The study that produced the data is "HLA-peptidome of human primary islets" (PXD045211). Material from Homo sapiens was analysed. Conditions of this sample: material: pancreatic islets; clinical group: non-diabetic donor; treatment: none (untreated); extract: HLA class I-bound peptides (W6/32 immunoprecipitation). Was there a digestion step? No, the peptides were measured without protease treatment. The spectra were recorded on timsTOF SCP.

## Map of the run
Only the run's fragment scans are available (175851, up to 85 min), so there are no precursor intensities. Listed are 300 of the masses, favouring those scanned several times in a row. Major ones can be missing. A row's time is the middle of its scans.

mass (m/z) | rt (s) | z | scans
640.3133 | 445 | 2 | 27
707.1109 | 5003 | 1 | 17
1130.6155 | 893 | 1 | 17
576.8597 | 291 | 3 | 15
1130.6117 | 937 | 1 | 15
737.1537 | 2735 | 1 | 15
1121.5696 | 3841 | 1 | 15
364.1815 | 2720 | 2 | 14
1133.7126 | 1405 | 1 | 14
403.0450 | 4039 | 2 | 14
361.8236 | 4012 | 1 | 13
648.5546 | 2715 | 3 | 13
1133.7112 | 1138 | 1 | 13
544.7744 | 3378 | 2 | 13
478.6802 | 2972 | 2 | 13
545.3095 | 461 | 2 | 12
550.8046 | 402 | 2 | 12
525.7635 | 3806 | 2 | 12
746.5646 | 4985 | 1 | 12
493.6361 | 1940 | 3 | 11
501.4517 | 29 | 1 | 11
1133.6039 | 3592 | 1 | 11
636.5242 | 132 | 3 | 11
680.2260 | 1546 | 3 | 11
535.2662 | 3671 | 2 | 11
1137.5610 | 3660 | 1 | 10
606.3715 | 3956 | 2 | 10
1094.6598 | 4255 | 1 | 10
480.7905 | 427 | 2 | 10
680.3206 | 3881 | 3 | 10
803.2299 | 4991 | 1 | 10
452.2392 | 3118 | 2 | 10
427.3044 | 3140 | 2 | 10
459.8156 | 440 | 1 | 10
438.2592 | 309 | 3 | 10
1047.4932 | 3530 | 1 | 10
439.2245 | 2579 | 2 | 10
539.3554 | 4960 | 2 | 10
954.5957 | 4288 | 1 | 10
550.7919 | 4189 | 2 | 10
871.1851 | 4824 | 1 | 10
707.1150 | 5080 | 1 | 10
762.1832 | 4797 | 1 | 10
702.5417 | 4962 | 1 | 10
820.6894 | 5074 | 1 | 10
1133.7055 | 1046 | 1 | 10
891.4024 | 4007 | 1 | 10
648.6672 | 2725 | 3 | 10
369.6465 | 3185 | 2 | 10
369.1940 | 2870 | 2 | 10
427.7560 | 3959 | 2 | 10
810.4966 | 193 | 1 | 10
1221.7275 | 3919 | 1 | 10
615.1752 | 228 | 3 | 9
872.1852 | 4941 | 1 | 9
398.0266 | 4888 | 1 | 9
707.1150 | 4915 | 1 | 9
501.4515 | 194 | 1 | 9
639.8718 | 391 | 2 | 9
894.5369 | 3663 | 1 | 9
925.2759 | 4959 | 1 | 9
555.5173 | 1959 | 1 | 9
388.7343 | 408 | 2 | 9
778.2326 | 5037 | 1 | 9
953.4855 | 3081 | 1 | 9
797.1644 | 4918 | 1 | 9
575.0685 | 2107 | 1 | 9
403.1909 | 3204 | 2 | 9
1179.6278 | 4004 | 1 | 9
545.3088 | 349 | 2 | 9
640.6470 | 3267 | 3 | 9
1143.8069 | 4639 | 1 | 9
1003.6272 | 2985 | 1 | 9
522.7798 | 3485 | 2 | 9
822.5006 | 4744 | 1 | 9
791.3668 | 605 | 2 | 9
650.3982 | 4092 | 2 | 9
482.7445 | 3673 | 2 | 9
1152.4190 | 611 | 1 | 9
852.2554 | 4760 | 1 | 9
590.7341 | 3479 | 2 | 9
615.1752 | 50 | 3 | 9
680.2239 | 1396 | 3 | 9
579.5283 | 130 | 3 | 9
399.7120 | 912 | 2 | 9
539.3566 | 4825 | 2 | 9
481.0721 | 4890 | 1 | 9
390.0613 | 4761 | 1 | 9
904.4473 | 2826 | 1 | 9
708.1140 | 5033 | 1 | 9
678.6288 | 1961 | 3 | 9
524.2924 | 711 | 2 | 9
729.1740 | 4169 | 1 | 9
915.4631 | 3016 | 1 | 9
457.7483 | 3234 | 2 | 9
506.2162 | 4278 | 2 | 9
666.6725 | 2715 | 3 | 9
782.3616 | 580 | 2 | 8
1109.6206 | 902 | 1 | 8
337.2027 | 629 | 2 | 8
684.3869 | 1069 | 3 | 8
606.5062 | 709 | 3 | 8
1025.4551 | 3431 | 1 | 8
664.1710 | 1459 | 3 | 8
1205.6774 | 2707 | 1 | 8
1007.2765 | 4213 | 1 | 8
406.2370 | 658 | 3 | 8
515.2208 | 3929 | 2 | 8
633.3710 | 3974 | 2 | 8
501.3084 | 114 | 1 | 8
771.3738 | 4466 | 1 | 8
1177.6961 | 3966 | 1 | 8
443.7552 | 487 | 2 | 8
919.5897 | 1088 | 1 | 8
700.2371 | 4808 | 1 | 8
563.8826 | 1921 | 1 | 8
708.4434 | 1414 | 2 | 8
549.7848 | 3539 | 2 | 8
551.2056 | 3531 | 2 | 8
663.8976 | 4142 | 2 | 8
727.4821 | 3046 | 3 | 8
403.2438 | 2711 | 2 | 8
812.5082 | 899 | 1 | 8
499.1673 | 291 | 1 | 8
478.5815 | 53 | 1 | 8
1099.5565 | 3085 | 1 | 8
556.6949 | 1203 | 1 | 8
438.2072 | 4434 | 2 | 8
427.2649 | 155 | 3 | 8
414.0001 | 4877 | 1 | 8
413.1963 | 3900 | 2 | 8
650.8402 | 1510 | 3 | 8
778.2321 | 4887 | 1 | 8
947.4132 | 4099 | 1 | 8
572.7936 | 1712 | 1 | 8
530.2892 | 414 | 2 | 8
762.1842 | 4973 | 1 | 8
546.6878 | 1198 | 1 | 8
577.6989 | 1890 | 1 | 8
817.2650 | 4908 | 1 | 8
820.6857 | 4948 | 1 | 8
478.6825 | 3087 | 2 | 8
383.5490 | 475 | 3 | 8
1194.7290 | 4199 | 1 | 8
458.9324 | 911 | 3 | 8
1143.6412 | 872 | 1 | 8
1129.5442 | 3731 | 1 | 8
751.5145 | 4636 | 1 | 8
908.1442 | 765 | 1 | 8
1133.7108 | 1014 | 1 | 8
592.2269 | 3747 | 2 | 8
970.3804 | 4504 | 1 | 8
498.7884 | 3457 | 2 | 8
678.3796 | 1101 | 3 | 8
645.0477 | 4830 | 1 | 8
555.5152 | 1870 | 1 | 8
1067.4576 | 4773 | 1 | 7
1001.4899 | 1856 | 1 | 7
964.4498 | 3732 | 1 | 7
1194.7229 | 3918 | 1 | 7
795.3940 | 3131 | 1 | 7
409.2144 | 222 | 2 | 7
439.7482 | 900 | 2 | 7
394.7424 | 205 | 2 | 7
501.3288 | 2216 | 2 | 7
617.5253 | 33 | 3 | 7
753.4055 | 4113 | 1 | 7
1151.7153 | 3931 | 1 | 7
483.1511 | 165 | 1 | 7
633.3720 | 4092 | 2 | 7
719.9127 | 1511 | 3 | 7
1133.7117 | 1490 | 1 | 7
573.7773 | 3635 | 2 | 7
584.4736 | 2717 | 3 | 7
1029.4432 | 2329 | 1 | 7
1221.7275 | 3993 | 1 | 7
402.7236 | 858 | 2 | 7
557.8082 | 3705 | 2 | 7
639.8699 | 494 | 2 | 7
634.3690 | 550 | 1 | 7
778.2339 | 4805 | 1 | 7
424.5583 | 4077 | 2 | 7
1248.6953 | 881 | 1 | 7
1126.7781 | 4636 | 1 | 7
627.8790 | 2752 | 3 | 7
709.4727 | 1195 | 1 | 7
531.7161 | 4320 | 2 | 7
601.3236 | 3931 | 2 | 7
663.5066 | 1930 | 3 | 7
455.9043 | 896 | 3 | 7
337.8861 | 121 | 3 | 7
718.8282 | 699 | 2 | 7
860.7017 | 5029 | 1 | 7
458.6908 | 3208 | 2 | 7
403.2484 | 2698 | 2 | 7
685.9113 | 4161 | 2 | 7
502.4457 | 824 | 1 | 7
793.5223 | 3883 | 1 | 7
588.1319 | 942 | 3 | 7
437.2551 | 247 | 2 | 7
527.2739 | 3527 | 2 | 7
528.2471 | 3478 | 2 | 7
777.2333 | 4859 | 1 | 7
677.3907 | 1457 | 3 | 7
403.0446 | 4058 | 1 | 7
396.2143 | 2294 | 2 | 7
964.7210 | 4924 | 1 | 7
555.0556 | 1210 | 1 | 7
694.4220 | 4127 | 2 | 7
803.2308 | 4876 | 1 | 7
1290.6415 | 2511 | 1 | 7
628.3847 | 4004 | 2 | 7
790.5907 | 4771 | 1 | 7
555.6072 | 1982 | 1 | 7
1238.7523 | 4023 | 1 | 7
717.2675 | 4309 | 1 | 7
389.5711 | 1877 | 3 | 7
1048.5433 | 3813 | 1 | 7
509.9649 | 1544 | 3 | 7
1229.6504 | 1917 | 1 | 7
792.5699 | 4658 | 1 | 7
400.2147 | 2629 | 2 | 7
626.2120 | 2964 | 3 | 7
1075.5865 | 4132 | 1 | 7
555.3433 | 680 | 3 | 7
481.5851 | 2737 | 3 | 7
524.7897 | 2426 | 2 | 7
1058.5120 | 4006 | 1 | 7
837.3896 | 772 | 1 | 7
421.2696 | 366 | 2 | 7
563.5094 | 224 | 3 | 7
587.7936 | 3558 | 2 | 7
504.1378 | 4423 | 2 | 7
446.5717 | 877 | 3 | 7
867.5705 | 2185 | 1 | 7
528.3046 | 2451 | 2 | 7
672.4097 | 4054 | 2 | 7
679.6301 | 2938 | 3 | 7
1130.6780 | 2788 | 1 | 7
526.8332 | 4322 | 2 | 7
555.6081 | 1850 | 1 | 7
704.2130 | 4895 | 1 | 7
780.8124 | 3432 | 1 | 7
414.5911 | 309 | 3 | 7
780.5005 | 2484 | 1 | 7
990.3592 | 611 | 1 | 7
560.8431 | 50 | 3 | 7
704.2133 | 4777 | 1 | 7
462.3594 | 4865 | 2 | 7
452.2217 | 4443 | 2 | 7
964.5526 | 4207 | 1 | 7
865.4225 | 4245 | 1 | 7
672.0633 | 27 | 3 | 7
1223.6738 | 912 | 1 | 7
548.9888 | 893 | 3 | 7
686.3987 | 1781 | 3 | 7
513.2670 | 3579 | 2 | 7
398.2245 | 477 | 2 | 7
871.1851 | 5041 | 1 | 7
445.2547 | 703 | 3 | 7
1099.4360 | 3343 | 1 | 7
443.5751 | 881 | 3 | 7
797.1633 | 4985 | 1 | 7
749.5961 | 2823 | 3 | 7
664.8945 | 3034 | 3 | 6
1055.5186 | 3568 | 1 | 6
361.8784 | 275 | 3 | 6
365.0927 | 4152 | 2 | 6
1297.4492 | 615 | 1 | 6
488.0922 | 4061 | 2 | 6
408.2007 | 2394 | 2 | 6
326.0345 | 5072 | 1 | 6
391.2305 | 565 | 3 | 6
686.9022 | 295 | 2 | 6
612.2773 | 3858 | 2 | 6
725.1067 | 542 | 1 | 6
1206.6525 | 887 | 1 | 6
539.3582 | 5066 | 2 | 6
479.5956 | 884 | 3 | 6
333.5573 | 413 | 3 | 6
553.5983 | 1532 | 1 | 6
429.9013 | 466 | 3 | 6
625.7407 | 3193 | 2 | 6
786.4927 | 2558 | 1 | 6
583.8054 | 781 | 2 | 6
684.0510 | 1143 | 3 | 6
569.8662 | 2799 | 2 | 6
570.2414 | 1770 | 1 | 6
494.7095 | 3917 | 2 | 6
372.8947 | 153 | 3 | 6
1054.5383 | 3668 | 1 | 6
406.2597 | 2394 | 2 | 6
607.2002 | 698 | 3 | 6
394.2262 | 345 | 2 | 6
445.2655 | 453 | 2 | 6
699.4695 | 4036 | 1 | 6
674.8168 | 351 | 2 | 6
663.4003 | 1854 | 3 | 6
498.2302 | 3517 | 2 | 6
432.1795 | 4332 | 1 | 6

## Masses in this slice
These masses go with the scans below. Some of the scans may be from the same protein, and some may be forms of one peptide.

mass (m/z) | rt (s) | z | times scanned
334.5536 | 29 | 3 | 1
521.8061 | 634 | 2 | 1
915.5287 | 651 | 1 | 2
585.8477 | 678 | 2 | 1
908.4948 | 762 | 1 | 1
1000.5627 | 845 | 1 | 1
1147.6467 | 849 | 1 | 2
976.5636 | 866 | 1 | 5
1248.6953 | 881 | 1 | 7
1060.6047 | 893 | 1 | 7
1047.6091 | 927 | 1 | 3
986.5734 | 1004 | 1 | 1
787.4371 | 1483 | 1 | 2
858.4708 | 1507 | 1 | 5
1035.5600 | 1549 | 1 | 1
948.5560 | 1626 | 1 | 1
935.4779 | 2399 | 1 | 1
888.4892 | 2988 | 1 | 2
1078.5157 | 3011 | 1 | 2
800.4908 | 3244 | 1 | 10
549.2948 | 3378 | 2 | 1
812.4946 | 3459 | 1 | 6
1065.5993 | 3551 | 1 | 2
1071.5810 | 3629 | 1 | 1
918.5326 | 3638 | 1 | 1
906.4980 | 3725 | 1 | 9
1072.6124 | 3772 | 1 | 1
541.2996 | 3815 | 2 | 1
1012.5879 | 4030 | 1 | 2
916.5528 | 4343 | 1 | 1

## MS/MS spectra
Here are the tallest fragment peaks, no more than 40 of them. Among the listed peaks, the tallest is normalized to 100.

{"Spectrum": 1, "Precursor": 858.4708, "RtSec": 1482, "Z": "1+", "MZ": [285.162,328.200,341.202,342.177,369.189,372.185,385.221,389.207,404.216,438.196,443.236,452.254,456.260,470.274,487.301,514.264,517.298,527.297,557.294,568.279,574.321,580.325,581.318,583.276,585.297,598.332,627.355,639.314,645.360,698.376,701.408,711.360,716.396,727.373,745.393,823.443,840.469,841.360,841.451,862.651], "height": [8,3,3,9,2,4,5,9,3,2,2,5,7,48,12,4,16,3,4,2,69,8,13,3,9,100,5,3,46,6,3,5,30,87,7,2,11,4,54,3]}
Peak annotations: 285.162 -> b4, 328.200 -> AAGK internal, 342.177 -> b5, 385.221 -> AGKQ internal, 389.207 -> y3, 470.274 -> b6, 517.298 -> y4, 557.294 -> y5-NH3, 574.321 -> y5, 580.325 -> b7-H2O, 598.332 -> b7, 627.355 -> y6-H2O, 645.360 -> y6, 698.376 -> y7-H2O, 716.396 -> y7, 727.373 -> b8, 840.469 -> precursor-H2O, 841.451 -> precursor-NH3
Leading candidate: AAAAGKQEL (near certain)
Protein: Somatostatin (SST, P61278)

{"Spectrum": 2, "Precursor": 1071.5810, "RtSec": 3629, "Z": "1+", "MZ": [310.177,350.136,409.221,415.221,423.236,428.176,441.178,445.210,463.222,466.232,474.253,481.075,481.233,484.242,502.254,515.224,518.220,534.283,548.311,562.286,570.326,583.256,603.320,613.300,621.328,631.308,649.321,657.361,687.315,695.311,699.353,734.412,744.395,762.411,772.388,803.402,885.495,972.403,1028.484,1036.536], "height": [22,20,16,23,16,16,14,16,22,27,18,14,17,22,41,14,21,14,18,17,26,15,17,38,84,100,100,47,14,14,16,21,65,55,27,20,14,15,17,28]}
Peak annotations: 310.177 -> y2, 350.136 -> DSF internal, 415.221 -> b4, 463.222 -> LDSF internal, 474.253 -> a5, 484.242 -> b5-H2O, 502.254 -> b5, 570.326 -> y4, 621.328 -> a6, 631.308 -> b6-H2O, 649.321 -> b6, 657.361 -> y5, 734.412 -> a7, 744.395 -> b7-H2O, 762.411 -> b7, 772.388 -> y6
Leading candidate: SVLDSFLKY (near certain)
Protein: Spatacsin (SPG11, Q96JI7)

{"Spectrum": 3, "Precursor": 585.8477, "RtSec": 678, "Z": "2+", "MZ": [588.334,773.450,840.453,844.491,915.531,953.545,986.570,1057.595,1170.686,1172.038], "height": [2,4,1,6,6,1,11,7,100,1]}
Peak annotations: 588.334 -> y5, 773.450 -> y7, 840.453 -> b9, 844.491 -> y8, 915.531 -> y9, 953.545 -> b10, 986.570 -> y10, 1057.595 -> y11, 1170.686 -> precursor
Leading candidate: LAAAAGKQELAK (near certain)
Protein: Somatostatin (SST, P61278)

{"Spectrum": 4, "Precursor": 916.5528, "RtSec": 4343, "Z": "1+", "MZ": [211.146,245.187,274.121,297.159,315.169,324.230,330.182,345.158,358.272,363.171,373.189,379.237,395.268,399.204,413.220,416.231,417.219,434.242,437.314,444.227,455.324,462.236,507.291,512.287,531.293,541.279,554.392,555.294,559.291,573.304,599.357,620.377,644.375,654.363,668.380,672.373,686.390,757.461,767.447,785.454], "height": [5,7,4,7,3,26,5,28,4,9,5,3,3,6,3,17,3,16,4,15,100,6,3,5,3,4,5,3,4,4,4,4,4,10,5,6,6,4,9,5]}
Peak annotations: 211.146 -> PL internal, 245.187 -> y2, 324.230 -> PLL internal, 345.158 -> b4-H2O, 358.272 -> y3, 363.171 -> b4, 434.242 -> a5, 437.314 -> y4-H2O, 444.227 -> b5-H2O, 455.324 -> y4, 462.236 -> b5, 531.293 -> a6, 541.279 -> b6-H2O, 554.392 -> y5, 559.291 -> b6, 644.375 -> a7, 654.363 -> b7-H2O, 672.373 -> b7, 757.461 -> a8, 767.447 -> b8-H2O, 785.454 -> b8
Leading candidate: AGFSVPLLI (very likely); SFQVPLIL (long shot)
Protein: Dual oxidase maturation factor 2 (DUOXA2, Q1HG44)

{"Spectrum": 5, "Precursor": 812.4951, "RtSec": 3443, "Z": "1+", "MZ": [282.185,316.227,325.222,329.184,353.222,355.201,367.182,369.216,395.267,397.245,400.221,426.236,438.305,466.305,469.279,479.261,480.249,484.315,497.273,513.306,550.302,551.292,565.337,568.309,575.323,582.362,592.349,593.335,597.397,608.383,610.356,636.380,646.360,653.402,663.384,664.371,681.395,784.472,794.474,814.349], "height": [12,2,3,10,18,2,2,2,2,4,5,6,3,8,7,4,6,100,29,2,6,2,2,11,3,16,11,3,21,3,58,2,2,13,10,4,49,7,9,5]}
Peak annotations: 282.185 -> LPA internal, 316.227 -> y3, 329.184 -> b3, 353.222 -> PALA internal, 395.267 -> LPAL internal, 426.236 -> b4, 469.279 -> a5, 479.261 -> b5-H2O, 480.249 -> b5-NH3, 484.315 -> y5, 497.273 -> b5, 582.362 -> a6, 592.349 -> b6-H2O, 593.335 -> b6-NH3, 597.397 -> y6, 610.356 -> b6, 653.402 -> a7, 663.384 -> b7-H2O, 664.371 -> b7-NH3, 681.395 -> b7, 794.474 -> precursor-H2O
Leading candidate: SQLPALAI (near certain)
Protein: Endoplasmic reticulum resident protein 27 (ERP27, Q96DN0)

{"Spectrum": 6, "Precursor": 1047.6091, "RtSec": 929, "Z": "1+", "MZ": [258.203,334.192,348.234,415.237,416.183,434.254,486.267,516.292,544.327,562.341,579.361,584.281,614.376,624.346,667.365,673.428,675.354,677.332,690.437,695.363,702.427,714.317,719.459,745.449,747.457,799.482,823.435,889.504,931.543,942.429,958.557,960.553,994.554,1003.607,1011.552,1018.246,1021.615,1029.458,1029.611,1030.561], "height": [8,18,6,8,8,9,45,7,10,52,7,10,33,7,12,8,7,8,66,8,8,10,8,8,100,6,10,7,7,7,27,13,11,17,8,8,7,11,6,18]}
Peak annotations: 434.254 -> b4, 486.267 -> y5, 544.327 -> b5-H2O, 562.341 -> b5, 614.376 -> y6, 673.428 -> b6-NH3, 690.437 -> b6, 719.459 -> a7, 747.457 -> b7, 799.482 -> y8, 958.557 -> b9, 1029.611 -> precursor-H2O, 1030.561 -> precursor-NH3
Leading candidate: TFGKKKGPNA (near certain)
Protein: Ubiquitin-like FUBI-ribosomal protein eS30 fusion protein (FAU, P62861)

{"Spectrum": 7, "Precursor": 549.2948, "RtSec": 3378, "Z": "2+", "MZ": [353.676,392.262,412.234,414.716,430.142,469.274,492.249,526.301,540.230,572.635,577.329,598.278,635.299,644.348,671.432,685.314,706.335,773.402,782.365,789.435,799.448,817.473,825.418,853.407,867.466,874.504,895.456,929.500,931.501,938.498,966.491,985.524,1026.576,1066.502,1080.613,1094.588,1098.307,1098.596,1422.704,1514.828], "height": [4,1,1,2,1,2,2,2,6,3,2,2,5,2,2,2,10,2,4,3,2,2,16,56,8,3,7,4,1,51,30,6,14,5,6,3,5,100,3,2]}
Peak annotations: 353.676 -> b6++, 392.262 -> y3, 412.234 -> b4, 598.278 -> RFM(+15.99)F internal, 635.299 -> PSRFM(+15.99) internal, 706.335 -> b6, 782.365 -> PSRFM(+15.99)F internal, 825.418 -> y6-NH3, 853.407 -> b7, 929.500 -> y7, 938.498 -> a8, 966.491 -> b8, 1026.576 -> y8
Leading candidate: APSRFM(+15.99)FLL (near certain)
Protein: Endoplasmic reticulum resident protein 27 (ERP27, Q96DN0)

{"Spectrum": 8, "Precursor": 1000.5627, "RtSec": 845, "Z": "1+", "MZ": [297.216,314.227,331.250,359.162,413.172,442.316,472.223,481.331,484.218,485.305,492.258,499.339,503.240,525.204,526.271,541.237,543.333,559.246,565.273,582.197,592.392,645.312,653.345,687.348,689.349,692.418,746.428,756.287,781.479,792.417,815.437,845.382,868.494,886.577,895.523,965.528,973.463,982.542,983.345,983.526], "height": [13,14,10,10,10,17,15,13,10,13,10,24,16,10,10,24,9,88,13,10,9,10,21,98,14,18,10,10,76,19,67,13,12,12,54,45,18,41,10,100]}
Peak annotations: 314.227 -> b3, 442.316 -> b4, 481.331 -> b5-H2O, 484.218 -> y5-H2O, 499.339 -> b5, 541.237 -> y6-H2O, 559.246 -> y6, 687.348 -> y7, 692.418 -> b7-H2O, 781.479 -> b8, 815.437 -> y8, 895.523 -> b9, 982.542 -> precursor-H2O, 983.526 -> precursor-NH3
Leading candidate: GKKKGPNANS (near certain)
Protein: Ubiquitin-like FUBI-ribosomal protein eS30 fusion protein (FAU, P62861)

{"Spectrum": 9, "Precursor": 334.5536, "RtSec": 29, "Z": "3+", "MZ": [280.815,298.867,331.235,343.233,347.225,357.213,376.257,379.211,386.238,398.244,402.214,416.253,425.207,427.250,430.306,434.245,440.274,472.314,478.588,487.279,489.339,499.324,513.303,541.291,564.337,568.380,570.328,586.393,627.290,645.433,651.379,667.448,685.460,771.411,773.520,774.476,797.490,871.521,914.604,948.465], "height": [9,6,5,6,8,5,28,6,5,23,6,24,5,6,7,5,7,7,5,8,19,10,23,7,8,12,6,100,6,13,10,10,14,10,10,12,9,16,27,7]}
Peak annotations: 343.233 -> y6++, 376.257 -> y3, 398.244 -> b4-H2O, 416.253 -> b4, 472.314 -> y4-NH3, 489.339 -> y4, 513.303 -> b5, 568.380 -> y5-H2O, 586.393 -> y5, 667.448 -> y6-H2O, 685.460 -> y6, 914.604 -> y8
Leading candidate: STKVPLKTK (near certain)
Protein: SH3 domain-containing protein 19 (SH3D19, Q5HYK7)

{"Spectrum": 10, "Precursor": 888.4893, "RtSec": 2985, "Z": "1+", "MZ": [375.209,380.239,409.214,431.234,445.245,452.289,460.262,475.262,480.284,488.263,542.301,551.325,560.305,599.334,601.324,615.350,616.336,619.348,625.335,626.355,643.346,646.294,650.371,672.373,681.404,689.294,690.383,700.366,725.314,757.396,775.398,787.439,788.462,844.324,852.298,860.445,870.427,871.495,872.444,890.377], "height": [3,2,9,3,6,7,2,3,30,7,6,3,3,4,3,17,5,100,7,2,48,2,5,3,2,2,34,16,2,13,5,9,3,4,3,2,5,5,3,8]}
Peak annotations: 409.214 -> y4, 431.234 -> PLYG internal, 445.245 -> APLY internal, 452.289 -> a5, 480.284 -> b5, 542.301 -> PAPLY internal, 615.350 -> a6, 619.348 -> y6, 625.335 -> b6-H2O, 643.346 -> b6, 672.373 -> a7, 690.383 -> y7, 700.366 -> b7, 757.396 -> b8, 787.439 -> y8
Leading candidate: TPAPLYGGL (near certain)
Protein: Dual oxidase maturation factor 2 (DUOXA2, Q1HG44)

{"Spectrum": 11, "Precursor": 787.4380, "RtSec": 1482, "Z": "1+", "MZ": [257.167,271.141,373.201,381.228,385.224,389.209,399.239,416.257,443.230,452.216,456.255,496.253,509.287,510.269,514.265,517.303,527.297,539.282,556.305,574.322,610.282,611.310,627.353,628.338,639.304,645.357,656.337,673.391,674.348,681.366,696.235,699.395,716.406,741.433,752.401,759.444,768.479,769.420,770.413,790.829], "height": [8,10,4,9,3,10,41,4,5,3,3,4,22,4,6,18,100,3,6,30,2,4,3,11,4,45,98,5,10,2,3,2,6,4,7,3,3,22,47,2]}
Relative to scan 1, this peptide measures about 71.03 Da lighter. The peaks in common include that scan's y3, y4, y5, y6 and y7. Moved by the same mass: that scan's b5 to 271.141 (b4 here), b6 to 399.239 (b5 here), b7 to 527.297 (b6 here), b8 to 656.337 (b7 here).
Peak annotations: 257.167 -> KQ internal, 271.141 -> b4, 381.228 -> b5-H2O, 385.224 -> AGKQ internal, 389.209 -> y3, 399.239 -> b5, 443.230 -> GKQE internal, 509.287 -> b6-H2O, 510.269 -> b6-NH3, 517.303 -> y4, 527.297 -> b6, 556.305 -> y5-H2O, 574.322 -> y5, 627.353 -> y6-H2O, 628.338 -> y6-NH3, 639.304 -> b7-NH3, 645.357 -> y6, 656.337 -> b7, 716.406 -> y7, 769.420 -> precursor-H2O, 770.413 -> precursor-NH3
Leading candidate: AAAGKQEL (near certain)
Protein: Somatostatin (SST, P61278)

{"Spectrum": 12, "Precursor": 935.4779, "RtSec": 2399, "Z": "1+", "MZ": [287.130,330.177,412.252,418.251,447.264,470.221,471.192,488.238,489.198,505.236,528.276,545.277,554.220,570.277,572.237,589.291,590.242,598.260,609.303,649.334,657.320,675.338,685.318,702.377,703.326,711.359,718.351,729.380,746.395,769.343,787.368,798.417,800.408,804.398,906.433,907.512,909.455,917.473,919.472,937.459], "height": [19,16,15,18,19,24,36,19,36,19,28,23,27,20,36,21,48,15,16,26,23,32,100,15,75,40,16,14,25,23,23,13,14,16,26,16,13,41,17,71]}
Peak annotations: 287.130 -> b3, 447.264 -> y4, 471.192 -> b5-H2O, 489.198 -> b5, 572.237 -> b6-H2O, 590.242 -> b6, 649.334 -> y6, 675.338 -> a7, 685.318 -> b7-H2O, 702.377 -> y7-H2O, 703.326 -> b7, 787.368 -> b8-NH3, 804.398 -> b8, 917.473 -> precursor-H2O
Leading candidate: SQASDTLTI (near certain)
Protein: Probable E3 ubiquitin-protein ligase HECTD4 (HECTD4, Q9Y4D8)

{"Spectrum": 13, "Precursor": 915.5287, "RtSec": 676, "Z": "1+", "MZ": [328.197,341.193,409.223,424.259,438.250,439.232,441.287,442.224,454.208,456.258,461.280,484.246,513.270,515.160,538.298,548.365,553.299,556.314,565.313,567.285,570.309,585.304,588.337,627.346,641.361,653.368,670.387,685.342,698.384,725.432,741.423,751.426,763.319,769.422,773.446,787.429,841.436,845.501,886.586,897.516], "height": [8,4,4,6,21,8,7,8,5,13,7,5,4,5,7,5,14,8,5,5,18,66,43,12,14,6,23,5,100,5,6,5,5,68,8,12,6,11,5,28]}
Compared with scan 3, this peptide measures about 255.16 Da lighter. Shared peaks include scan 3's y5 and y7. Shifted by that mass: scan 3's b9 to 585.304 (b6 here), b10 to 698.384 (b7 here).
Peak annotations: 328.197 -> b4, 438.250 -> b5-H2O, 439.232 -> b5-NH3, 442.224 -> QELA internal, 456.258 -> b5, 567.285 -> b6-H2O, 585.304 -> b6, 588.337 -> y5, 670.387 -> a7, 698.384 -> b7, 741.423 -> a8, 769.422 -> b8, 773.446 -> y7, 897.516 -> precursor-H2O
Leading candidate: AAGKQELAK (near certain)
Protein: Somatostatin (SST, P61278)

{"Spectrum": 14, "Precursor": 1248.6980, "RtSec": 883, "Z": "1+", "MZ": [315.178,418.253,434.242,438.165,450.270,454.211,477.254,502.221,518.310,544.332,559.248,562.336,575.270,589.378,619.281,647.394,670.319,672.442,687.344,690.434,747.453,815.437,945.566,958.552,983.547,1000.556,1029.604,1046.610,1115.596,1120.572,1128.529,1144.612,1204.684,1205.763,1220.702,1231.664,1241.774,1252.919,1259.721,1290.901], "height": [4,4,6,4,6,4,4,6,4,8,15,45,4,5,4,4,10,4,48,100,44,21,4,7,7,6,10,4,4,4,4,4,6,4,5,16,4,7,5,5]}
Relative to scan 6, the neutral mass is about 201.09 Da heavier. Recurring here: that scan's b5, b6, b7 and b9. Shifted by that mass: that scan's y5 to 687.344 (y7 here), y8 to 1000.556 (y10 here).
Peak annotations: 434.242 -> b4, 502.221 -> y5, 559.248 -> y6, 562.336 -> b5, 670.319 -> y7-NH3, 687.344 -> y7, 690.434 -> b6, 747.453 -> b7, 815.437 -> y8, 958.552 -> b9, 1000.556 -> y10, 1231.664 -> precursor-NH3
Leading candidate: TFGKKKGPNANS (very likely)
Protein: Ubiquitin-like FUBI-ribosomal protein eS30 fusion protein (FAU, P62861)

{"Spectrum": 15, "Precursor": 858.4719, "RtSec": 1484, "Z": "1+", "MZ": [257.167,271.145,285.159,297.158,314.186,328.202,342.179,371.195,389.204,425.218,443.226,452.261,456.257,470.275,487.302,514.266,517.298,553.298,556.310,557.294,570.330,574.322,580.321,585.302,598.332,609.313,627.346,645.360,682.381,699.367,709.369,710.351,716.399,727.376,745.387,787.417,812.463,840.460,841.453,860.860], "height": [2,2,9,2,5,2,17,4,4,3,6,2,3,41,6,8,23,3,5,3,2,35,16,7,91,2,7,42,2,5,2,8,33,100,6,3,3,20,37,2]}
The same precursor as scan 1 and at about the same time. Recurring here: scan 1's b6, b7, b8, y3, y4, y5, y6 and y7.
Peak annotations: 257.167 -> a4, 271.145 -> AAAG internal, 285.159 -> b4, 314.186 -> a5, 328.202 -> AAGK internal, 342.179 -> b5, 371.195 -> y3-H2O, 389.204 -> y3, 443.226 -> GKQE internal, 452.261 -> b6-H2O, 470.275 -> b6, 517.298 -> y4, 556.310 -> y5-H2O, 557.294 -> y5-NH3, 570.330 -> a7, 574.322 -> y5, 580.321 -> b7-H2O, 598.332 -> b7, 627.346 -> y6-H2O, 645.360 -> y6, 699.367 -> y7-NH3, 709.369 -> b8-H2O, 710.351 -> b8-NH3, 716.399 -> y7, 727.376 -> b8, 840.460 -> precursor-H2O, 841.453 -> precursor-NH3
Leading candidate: AAAAGKQEL (near certain)
Protein: Somatostatin (SST, P61278)

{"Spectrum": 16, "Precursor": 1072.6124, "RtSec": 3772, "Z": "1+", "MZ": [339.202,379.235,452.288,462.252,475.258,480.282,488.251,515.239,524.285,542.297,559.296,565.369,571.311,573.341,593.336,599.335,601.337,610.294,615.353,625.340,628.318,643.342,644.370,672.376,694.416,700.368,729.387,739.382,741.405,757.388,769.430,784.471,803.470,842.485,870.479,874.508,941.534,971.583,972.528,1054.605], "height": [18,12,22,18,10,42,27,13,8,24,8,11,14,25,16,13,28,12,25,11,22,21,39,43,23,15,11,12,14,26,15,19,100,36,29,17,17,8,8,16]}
Relative to scan 10, this peptide measures about 184.12 Da heavier. The peaks in common include that scan's b5, b6, b7 and b8. Shifted by that mass: scan 10's y4 to 593.336 (y6 here), y6 to 803.470 (y8 here), y7 to 874.508 (y9 here), y8 to 971.583 (y10 here).
Peak annotations: 379.235 -> PAPL internal, 452.288 -> a5, 480.282 -> b5, 488.251 -> PLYGG internal, 542.297 -> PAPLY internal, 593.336 -> y6, 601.337 -> PLYGGL internal, 615.353 -> a6, 625.340 -> b6-H2O, 643.342 -> b6, 672.376 -> a7, 700.368 -> b7, 729.387 -> a8, 739.382 -> b8-H2O, 757.388 -> b8, 803.470 -> y8, 842.485 -> a9, 870.479 -> b9, 874.508 -> y9, 941.534 -> b10, 971.583 -> y10, 1054.605 -> precursor-H2O
Leading candidate: TPAPLYGGLAL (near certain)
Protein: Dual oxidase maturation factor 2 (DUOXA2, Q1HG44)

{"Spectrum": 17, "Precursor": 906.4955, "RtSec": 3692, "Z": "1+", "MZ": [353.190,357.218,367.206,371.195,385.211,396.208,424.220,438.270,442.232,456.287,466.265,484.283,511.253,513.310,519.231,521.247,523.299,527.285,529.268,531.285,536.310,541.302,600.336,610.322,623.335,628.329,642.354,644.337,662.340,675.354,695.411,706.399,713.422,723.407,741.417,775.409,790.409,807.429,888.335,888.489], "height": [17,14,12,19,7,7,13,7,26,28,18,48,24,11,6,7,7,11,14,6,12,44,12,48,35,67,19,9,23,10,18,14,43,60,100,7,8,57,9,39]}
Peak annotations: 353.190 -> b4-H2O, 371.195 -> b4, 385.211 -> PSSL internal, 442.232 -> PSSLG internal, 456.287 -> a5, 466.265 -> b5-H2O, 484.283 -> b5, 513.310 -> a6, 529.268 -> PSSLGS internal, 536.310 -> y5, 541.302 -> b6, 600.336 -> a7, 610.322 -> b7-H2O, 623.335 -> y6, 628.329 -> b7, 713.422 -> a8, 723.407 -> b8-H2O, 741.417 -> b8, 807.429 -> y8, 888.489 -> precursor-H2O
Leading candidate: VPSSLGSLF (near certain)
Protein: Armadillo repeat-containing X-linked protein 3 (ARMCX3, Q9UH62)

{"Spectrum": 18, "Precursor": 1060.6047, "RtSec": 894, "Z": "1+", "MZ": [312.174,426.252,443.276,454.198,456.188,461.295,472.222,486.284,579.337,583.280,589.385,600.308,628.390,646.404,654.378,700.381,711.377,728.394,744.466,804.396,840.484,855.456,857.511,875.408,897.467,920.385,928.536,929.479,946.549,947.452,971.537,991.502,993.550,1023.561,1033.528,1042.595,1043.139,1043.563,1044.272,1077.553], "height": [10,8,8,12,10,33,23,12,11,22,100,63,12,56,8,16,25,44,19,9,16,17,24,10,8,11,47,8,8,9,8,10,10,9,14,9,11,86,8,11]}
Peak annotations: 461.295 -> b4, 472.222 -> y5, 583.280 -> y6-NH3, 589.385 -> b5, 600.308 -> y6, 628.390 -> b6-H2O, 646.404 -> b6, 711.377 -> y7-NH3, 728.394 -> y7, 840.484 -> b8-NH3, 857.511 -> b8, 928.536 -> b9, 1042.595 -> precursor-H2O, 1043.563 -> precursor-NH3
Leading candidate: FGKKKGPNAN (near certain)
Protein: Ubiquitin-like FUBI-ribosomal protein eS30 fusion protein (FAU, P62861)

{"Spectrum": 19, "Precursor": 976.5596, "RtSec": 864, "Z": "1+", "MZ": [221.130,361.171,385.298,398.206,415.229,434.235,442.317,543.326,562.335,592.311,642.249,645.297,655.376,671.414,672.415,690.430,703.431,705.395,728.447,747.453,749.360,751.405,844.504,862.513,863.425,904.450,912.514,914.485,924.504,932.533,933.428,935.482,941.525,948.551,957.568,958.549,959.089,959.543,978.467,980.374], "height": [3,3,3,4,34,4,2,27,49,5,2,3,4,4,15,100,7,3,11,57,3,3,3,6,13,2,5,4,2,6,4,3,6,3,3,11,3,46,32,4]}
Relative to scan 6, this peptide measures about 71.05 Da lighter. The peaks in common include that scan's b5, b6 and b7. Shifted by that mass: that scan's y6 to 543.326 (y5 here), y8 to 728.447 (y7 here).
Peak annotations: 221.130 -> a2, 385.298 -> KKK internal, 398.206 -> y4-NH3, 415.229 -> y4, 434.235 -> b4, 442.317 -> GKKK internal, 543.326 -> y5, 562.335 -> b5, 671.414 -> y6, 672.415 -> b6-H2O, 690.430 -> b6, 728.447 -> y7, 747.453 -> b7, 844.504 -> b8, 958.549 -> precursor-H2O, 959.543 -> precursor-NH3
Leading candidate: TFGKKKGPN (near certain)
Protein: Ubiquitin-like FUBI-ribosomal protein eS30 fusion protein (FAU, P62861)

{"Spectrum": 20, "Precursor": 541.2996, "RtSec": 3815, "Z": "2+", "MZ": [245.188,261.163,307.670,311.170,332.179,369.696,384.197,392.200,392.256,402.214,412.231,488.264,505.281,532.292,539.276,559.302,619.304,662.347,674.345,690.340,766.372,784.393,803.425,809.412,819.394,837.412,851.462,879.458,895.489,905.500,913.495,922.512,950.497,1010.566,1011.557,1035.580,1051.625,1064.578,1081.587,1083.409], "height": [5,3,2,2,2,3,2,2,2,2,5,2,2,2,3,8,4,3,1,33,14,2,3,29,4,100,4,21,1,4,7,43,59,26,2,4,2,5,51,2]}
Relative to scan 7, this peptide measures about 15.99 Da lighter. Recurring here: scan 7's b4 and y3. Moved by the same mass: scan 7's b6 to 690.340, b7 to 837.412, b8 to 950.497, y7 to 913.495, y8 to 1010.566.
Peak annotations: 245.188 -> y2, 261.163 -> FL internal, 392.200 -> MFL internal, 392.256 -> y3, 412.231 -> b4, 488.264 -> PSRF internal, 505.281 -> y4-H2O, 532.292 -> precursor-H2O++, 539.276 -> FMFL internal, 559.302 -> b5, 619.304 -> PSRFM internal, 662.347 -> a6, 690.340 -> b6, 766.372 -> PSRFMF internal, 809.412 -> a7, 819.394 -> b7-H2O, 837.412 -> b7, 895.489 -> y7-H2O, 913.495 -> y7, 922.512 -> a8, 950.497 -> b8, 1010.566 -> y8, 1011.557 -> y8 13C, 1081.587 -> precursor
Leading candidate: APSRFMFLL (near certain)
Protein: Endoplasmic reticulum resident protein 27 (ERP27, Q96DN0)

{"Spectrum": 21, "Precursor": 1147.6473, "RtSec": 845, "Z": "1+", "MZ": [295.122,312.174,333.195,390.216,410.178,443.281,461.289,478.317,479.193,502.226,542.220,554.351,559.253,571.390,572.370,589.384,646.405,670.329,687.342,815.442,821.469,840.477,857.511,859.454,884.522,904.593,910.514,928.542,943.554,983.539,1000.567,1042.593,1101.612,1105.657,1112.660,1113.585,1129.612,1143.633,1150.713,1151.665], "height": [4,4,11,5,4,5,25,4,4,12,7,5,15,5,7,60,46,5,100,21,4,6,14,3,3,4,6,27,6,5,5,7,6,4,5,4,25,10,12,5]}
Compared with scan 18, this peptide measures about 87.04 Da heavier. The peaks in common include that scan's b4, b5, b6, b8 and b9. Moved by the same mass: that scan's y5 to 559.253 (y6 here), y6 to 687.342 (y7 here), y7 to 815.442 (y8 here).
Peak annotations: 333.195 -> b3, 461.289 -> b4, 502.226 -> y5, 542.220 -> y6-NH3, 559.253 -> y6, 571.390 -> b5-H2O, 572.370 -> b5-NH3, 589.384 -> b5, 646.405 -> b6, 670.329 -> y7-NH3, 687.342 -> y7, 815.442 -> y8, 840.477 -> b8-NH3, 857.511 -> b8, 910.514 -> b9-H2O, 928.542 -> b9, 943.554 -> y9, 983.539 -> y10-NH3, 1000.567 -> y10, 1042.593 -> b10, 1129.612 -> precursor-H2O
Leading candidate: FGKKKGPNANS (near certain)
Protein: Ubiquitin-like FUBI-ribosomal protein eS30 fusion protein (FAU, P62861)

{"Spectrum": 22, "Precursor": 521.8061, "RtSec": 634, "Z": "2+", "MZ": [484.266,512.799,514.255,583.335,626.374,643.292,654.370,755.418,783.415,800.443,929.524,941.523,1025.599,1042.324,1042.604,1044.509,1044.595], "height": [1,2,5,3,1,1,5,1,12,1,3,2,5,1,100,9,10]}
Peak annotations: 484.266 -> b4, 512.799 -> precursor-H2O++, 583.335 -> b5, 626.374 -> a6, 654.370 -> b6, 755.418 -> a7, 783.415 -> b7, 1042.604 -> precursor
Leading candidate: RQAQVAEKL (very likely)
Protein: ADP-ribosylation factor GTPase-activating protein 2 (ARFGAP2, Q8N6H7)

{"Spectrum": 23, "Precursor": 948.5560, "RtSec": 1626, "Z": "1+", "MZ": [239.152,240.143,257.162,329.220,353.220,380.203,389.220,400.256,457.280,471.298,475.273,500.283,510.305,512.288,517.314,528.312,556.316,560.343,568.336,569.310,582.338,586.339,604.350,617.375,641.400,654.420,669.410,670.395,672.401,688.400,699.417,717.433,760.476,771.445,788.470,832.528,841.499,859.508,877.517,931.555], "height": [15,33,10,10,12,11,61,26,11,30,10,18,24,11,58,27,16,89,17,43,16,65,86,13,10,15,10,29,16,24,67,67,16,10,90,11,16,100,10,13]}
Peak annotations: 257.162 -> QK internal, 329.220 -> KSL internal, 389.220 -> b3, 400.256 -> KSLA internal, 457.280 -> LQKS internal, 517.314 -> b4, 560.343 -> y6, 586.339 -> b5-H2O, 604.350 -> b5, 670.395 -> y7-H2O, 688.400 -> y7, 699.417 -> b6-H2O, 717.433 -> b6, 760.476 -> a7, 771.445 -> b7-NH3, 788.470 -> b7, 841.499 -> b8-H2O, 859.508 -> b8
Leading candidate: FLQKSLAAA (near certain)
Protein: Somatostatin (SST, P61278)

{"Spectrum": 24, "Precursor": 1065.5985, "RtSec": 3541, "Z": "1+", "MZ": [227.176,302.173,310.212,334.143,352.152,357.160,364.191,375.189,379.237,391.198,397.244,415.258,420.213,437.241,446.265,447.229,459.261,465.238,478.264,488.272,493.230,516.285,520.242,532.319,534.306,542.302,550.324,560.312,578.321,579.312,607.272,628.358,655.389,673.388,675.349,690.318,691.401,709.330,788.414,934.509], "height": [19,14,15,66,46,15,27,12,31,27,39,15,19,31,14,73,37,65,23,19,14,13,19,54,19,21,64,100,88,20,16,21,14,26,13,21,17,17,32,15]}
Peak annotations: 227.176 -> b2, 302.173 -> LTS internal, 334.143 -> TSY-H2O internal, 352.152 -> TSY internal, 364.191 -> SYI internal, 375.189 -> y3, 391.198 -> YIN internal, 397.244 -> b4-H2O, 415.258 -> b4, 465.238 -> LTSY internal, 488.272 -> y4, 520.242 -> YINE internal, 550.324 -> a5, 560.312 -> b5-H2O, 578.321 -> b5, 673.388 -> b6-H2O, 691.401 -> b6, 788.414 -> b7-NH3
Leading candidate: ILTSYINEL (near certain)
Protein: Spatacsin (SPG11, Q96JI7)

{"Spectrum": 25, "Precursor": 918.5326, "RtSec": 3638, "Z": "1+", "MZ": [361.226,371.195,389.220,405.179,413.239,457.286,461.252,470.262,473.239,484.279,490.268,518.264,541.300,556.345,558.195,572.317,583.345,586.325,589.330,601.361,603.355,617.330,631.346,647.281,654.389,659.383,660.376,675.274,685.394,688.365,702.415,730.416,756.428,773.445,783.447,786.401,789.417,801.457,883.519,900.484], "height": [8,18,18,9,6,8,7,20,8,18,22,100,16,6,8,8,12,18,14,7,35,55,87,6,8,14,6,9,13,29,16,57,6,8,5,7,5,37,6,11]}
Peak annotations: 361.226 -> a4, 371.195 -> IGAE internal, 389.220 -> b4, 413.239 -> AEIV internal, 490.268 -> a5, 518.264 -> b5, 583.345 -> y6-H2O, 601.361 -> y6, 603.355 -> a6, 631.346 -> b6, 702.415 -> a7, 730.416 -> b7, 783.447 -> b8-H2O, 801.457 -> b8
Leading candidate: FIGAEIVAV (very likely)
Protein: Dual oxidase maturation factor 2 (DUOXA2, Q1HG44)

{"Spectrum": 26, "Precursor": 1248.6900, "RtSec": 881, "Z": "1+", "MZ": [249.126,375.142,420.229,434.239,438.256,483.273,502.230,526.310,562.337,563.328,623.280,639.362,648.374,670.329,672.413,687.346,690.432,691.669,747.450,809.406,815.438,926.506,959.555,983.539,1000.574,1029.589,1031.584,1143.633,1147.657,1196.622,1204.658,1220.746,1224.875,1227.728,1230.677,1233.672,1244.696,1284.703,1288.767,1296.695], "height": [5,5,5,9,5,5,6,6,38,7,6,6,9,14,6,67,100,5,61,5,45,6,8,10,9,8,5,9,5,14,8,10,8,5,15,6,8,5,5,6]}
Same precursor as scan 14 and at about the same time. The peaks in common include scan 14's b4, b5, b6, b7, y5, y7, y8 and y10.
Peak annotations: 249.126 -> b2, 434.239 -> b4, 502.230 -> y5, 562.337 -> b5, 670.329 -> y7-NH3, 672.413 -> b6-H2O, 687.346 -> y7, 690.432 -> b6, 747.450 -> b7, 815.438 -> y8, 926.506 -> y9-NH3, 983.539 -> y10-NH3, 1000.574 -> y10, 1029.589 -> b10, 1143.633 -> b11, 1230.677 -> precursor-H2O
Leading candidate: TFGKKKGPNANS (near certain)
Protein: Ubiquitin-like FUBI-ribosomal protein eS30 fusion protein (FAU, P62861)

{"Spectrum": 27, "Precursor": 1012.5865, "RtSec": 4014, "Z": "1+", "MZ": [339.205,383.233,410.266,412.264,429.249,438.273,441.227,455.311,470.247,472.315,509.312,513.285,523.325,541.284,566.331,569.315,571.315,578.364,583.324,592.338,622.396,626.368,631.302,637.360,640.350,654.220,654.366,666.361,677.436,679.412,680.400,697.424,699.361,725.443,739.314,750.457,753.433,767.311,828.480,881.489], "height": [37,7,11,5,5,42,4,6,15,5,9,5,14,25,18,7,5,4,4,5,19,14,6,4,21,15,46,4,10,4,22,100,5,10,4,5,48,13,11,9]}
Peak annotations: 339.205 -> PQL internal, 438.273 -> PQLV internal, 470.247 -> LMPQ internal, 472.315 -> y4, 513.285 -> a5, 541.284 -> b5, 566.331 -> PQLVQ internal, 626.368 -> a6, 654.366 -> b6, 680.400 -> y6-NH3, 697.424 -> y6, 725.443 -> a7, 753.433 -> b7, 828.480 -> y7, 881.489 -> b8
Leading candidate: ALMPQLVQL (near certain)
Protein: Probable E3 ubiquitin-protein ligase HECTD4 (HECTD4, Q9Y4D8)

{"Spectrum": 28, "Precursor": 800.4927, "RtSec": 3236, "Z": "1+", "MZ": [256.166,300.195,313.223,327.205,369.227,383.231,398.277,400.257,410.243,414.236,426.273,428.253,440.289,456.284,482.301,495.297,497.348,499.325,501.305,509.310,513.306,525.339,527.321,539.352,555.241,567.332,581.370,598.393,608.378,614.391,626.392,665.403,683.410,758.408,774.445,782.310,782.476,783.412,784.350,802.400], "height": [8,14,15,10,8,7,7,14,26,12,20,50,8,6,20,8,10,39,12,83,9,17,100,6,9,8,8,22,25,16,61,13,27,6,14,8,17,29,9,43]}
Peak annotations: 256.166 -> y3-H2O, 300.195 -> b3, 327.205 -> AGVV internal, 400.257 -> a5, 410.243 -> b5-H2O, 428.253 -> b5, 499.325 -> a6, 501.305 -> y6, 509.310 -> b6-H2O, 527.321 -> b6, 598.393 -> a7, 608.378 -> b7-H2O, 614.391 -> y7, 626.392 -> b7, 665.403 -> b8-H2O, 683.410 -> b8, 782.476 -> precursor-H2O
Leading candidate: SVLAGVVGV (near certain)
Protein: Guanylate cyclase soluble subunit alpha-2 (GUCY1A2, P33402)

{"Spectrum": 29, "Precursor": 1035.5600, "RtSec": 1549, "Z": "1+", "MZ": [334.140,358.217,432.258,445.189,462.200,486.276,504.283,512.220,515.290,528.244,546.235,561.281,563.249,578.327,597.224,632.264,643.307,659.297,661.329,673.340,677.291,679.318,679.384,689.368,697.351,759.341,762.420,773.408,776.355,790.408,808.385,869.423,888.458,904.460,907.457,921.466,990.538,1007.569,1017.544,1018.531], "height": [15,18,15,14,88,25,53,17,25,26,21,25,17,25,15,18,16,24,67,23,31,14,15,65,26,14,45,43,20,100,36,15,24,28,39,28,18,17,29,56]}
Peak annotations: 334.140 -> FEG internal, 462.200 -> FEGQ internal, 486.276 -> b4-H2O, 504.283 -> b4, 643.307 -> y6-H2O, 661.329 -> y6, 689.368 -> b6, 762.420 -> a7, 773.408 -> b7-NH3, 790.408 -> b7, 808.385 -> y7, 904.460 -> b8, 907.457 -> y8, 1017.544 -> precursor-H2O, 1018.531 -> precursor-NH3
Leading candidate: KVFEGQTNI (near certain)
Protein: SH3 domain-containing protein 19 (SH3D19, Q5HYK7)

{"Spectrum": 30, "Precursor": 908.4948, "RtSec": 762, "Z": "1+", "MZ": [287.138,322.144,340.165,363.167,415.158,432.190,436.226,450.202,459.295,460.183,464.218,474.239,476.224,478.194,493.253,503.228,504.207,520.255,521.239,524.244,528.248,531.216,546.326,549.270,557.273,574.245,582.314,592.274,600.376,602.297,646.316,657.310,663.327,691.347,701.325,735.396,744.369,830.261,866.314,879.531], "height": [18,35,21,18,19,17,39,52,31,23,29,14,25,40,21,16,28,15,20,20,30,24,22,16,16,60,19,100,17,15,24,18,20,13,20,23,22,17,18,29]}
Peak annotations: 322.144 -> YSA internal, 363.167 -> b3, 432.190 -> b4-H2O, 450.202 -> b4, 459.295 -> y5, 503.228 -> b5-H2O, 504.207 -> b5-NH3, 521.239 -> b5, 546.326 -> y6, 592.274 -> b6, 691.347 -> b7, 744.369 -> b8-H2O
Leading candidate: AQYSAAVAK (near certain)
Protein: Inter-alpha-trypsin inhibitor heavy chain H4 (ITIH4, Q14624)

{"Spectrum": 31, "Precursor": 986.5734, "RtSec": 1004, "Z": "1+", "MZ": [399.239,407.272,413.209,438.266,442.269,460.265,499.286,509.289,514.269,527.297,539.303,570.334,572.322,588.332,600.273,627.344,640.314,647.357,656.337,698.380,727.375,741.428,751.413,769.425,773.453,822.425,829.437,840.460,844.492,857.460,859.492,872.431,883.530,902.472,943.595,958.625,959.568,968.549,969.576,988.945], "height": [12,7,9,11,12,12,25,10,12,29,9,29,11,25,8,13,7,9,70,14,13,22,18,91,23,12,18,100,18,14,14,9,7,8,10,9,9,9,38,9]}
Relative to scan 13, the neutral mass is about 71.04 Da heavier. The peaks in common include scan 13's y5 and y7. Moved by the same mass: that scan's b4 to 399.239 (b5 here), b5 to 527.297 (b6 here), b6 to 656.337 (b7 here), b7 to 769.425 (b8 here), b8 to 840.460 (b9 here).
Peak annotations: 399.239 -> b5, 442.269 -> y4-H2O, 499.286 -> KQEL internal, 509.289 -> b6-H2O, 527.297 -> b6, 570.334 -> y5-H2O, 588.332 -> y5, 656.337 -> b7, 741.428 -> a8, 751.413 -> b8-H2O, 769.425 -> b8, 773.453 -> y7, 840.460 -> b9, 844.492 -> y8, 968.549 -> precursor-H2O
Leading candidate: AAAGKQELAK (near certain)
Protein: Somatostatin (SST, P61278)

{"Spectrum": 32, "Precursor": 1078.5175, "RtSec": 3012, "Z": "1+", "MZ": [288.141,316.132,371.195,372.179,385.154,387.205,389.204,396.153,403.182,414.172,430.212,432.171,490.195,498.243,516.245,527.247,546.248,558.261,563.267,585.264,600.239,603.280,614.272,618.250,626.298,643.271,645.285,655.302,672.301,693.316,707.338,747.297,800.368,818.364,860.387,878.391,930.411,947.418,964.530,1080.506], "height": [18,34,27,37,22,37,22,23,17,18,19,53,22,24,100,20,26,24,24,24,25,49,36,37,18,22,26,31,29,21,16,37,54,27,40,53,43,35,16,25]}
Peak annotations: 316.132 -> WE internal, 371.195 -> y3-H2O, 387.205 -> b3, 389.204 -> y3, 432.171 -> ESSQ internal, 490.195 -> WESS internal, 498.243 -> b4-H2O, 516.245 -> b4, 546.248 -> y5-NH3, 563.267 -> y5, 585.264 -> b5-H2O, 603.280 -> b5, 672.301 -> b6-H2O, 800.368 -> b7-H2O, 818.364 -> b7, 860.387 -> y7-H2O, 878.391 -> y7, 947.418 -> b8
Leading candidate: SLWESSQEL (near certain)
Protein: Cohesin subunit SA-1 (STAG1, Q8WVM7)

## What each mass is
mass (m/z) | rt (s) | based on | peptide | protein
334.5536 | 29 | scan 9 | STKVPLKTK | SH3D19
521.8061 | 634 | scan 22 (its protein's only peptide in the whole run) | RQAQVAEKL | ARFGAP2 (rests on one peptide)
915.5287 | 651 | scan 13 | AAGKQELAK | SST
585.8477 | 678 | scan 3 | LAAAAGKQELAK | SST
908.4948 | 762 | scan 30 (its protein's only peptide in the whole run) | AQYSAAVAK | ITIH4 (rests on one peptide)
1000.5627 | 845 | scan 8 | GKKKGPNANS | FAU
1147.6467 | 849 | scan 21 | FGKKKGPNANS | FAU
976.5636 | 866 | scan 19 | TFGKKKGPN | FAU
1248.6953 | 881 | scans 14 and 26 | TFGKKKGPNANS | FAU
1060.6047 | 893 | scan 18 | FGKKKGPNAN | FAU
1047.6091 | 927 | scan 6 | TFGKKKGPNA | FAU
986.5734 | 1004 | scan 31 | AAAGKQELAK | SST
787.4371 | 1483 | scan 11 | AAAGKQEL | SST
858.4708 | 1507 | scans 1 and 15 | AAAAGKQEL | SST
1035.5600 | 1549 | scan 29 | KVFEGQTNI | SH3D19
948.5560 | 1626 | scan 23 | FLQKSLAAA | SST
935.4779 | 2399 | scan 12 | SQASDTLTI | HECTD4
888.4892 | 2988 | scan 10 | TPAPLYGGL | DUOXA2
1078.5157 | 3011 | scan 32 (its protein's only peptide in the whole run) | SLWESSQEL | STAG1 (rests on one peptide)
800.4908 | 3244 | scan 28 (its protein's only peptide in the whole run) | SVLAGVVGV | GUCY1A2 (rests on one peptide)
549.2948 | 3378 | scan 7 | APSRFM(+15.99)FLL | ERP27
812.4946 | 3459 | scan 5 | SQLPALAI | ERP27
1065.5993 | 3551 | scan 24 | ILTSYINEL | SPG11
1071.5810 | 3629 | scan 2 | SVLDSFLKY | SPG11
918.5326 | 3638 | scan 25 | FIGAEIVAV | DUOXA2
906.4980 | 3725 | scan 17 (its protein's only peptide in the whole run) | VPSSLGSLF | ARMCX3 (rests on one peptide)
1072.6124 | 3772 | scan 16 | TPAPLYGGLAL | DUOXA2
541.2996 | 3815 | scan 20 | APSRFMFLL | ERP27
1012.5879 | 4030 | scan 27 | ALMPQLVQL | HECTD4
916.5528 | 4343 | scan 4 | AGFSVPLLI | DUOXA2

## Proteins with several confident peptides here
- Scans 1, 3, 11, 13, 15, 23 and 31: 6 peptides of Somatostatin (SST, P61278). These scans cover residues 34-50 of its 116 residues.
- Scans 2 and 24: 2 peptides of Spatacsin (SPG11, Q96JI7). These scans cover residues 642-650 and 828-836 of its 2443 residues.
- Scans 4, 10, 16 and 25: 4 peptides of Dual oxidase maturation factor 2 (DUOXA2, Q1HG44). These scans cover residues 18-26, 62-70 and 200-210 of its 320 residues.
- Scans 5, 7 and 20: 2 peptides of Endoplasmic reticulum resident protein 27 (ERP27, Q96DN0). These scans cover residues 4-12 and 217-224 of its 273 residues.
- Scans 6, 8, 14, 18, 19, 21 and 26: 6 peptides of Ubiquitin-like FUBI-ribosomal protein eS30 fusion protein (FAU, P62861). These scans cover residues 122-133 of its 133 residues.
- Scans 9 and 29: 2 peptides of SH3 domain-containing protein 19 (SH3D19, Q5HYK7). These scans cover residues 18-26 and 640-648 of its 790 residues.
- Scans 12 and 27: 2 peptides of Probable E3 ubiquitin-protein ligase HECTD4 (HECTD4, Q9Y4D8). These scans cover residues 563-571 and 1787-1795 of its 3996 residues.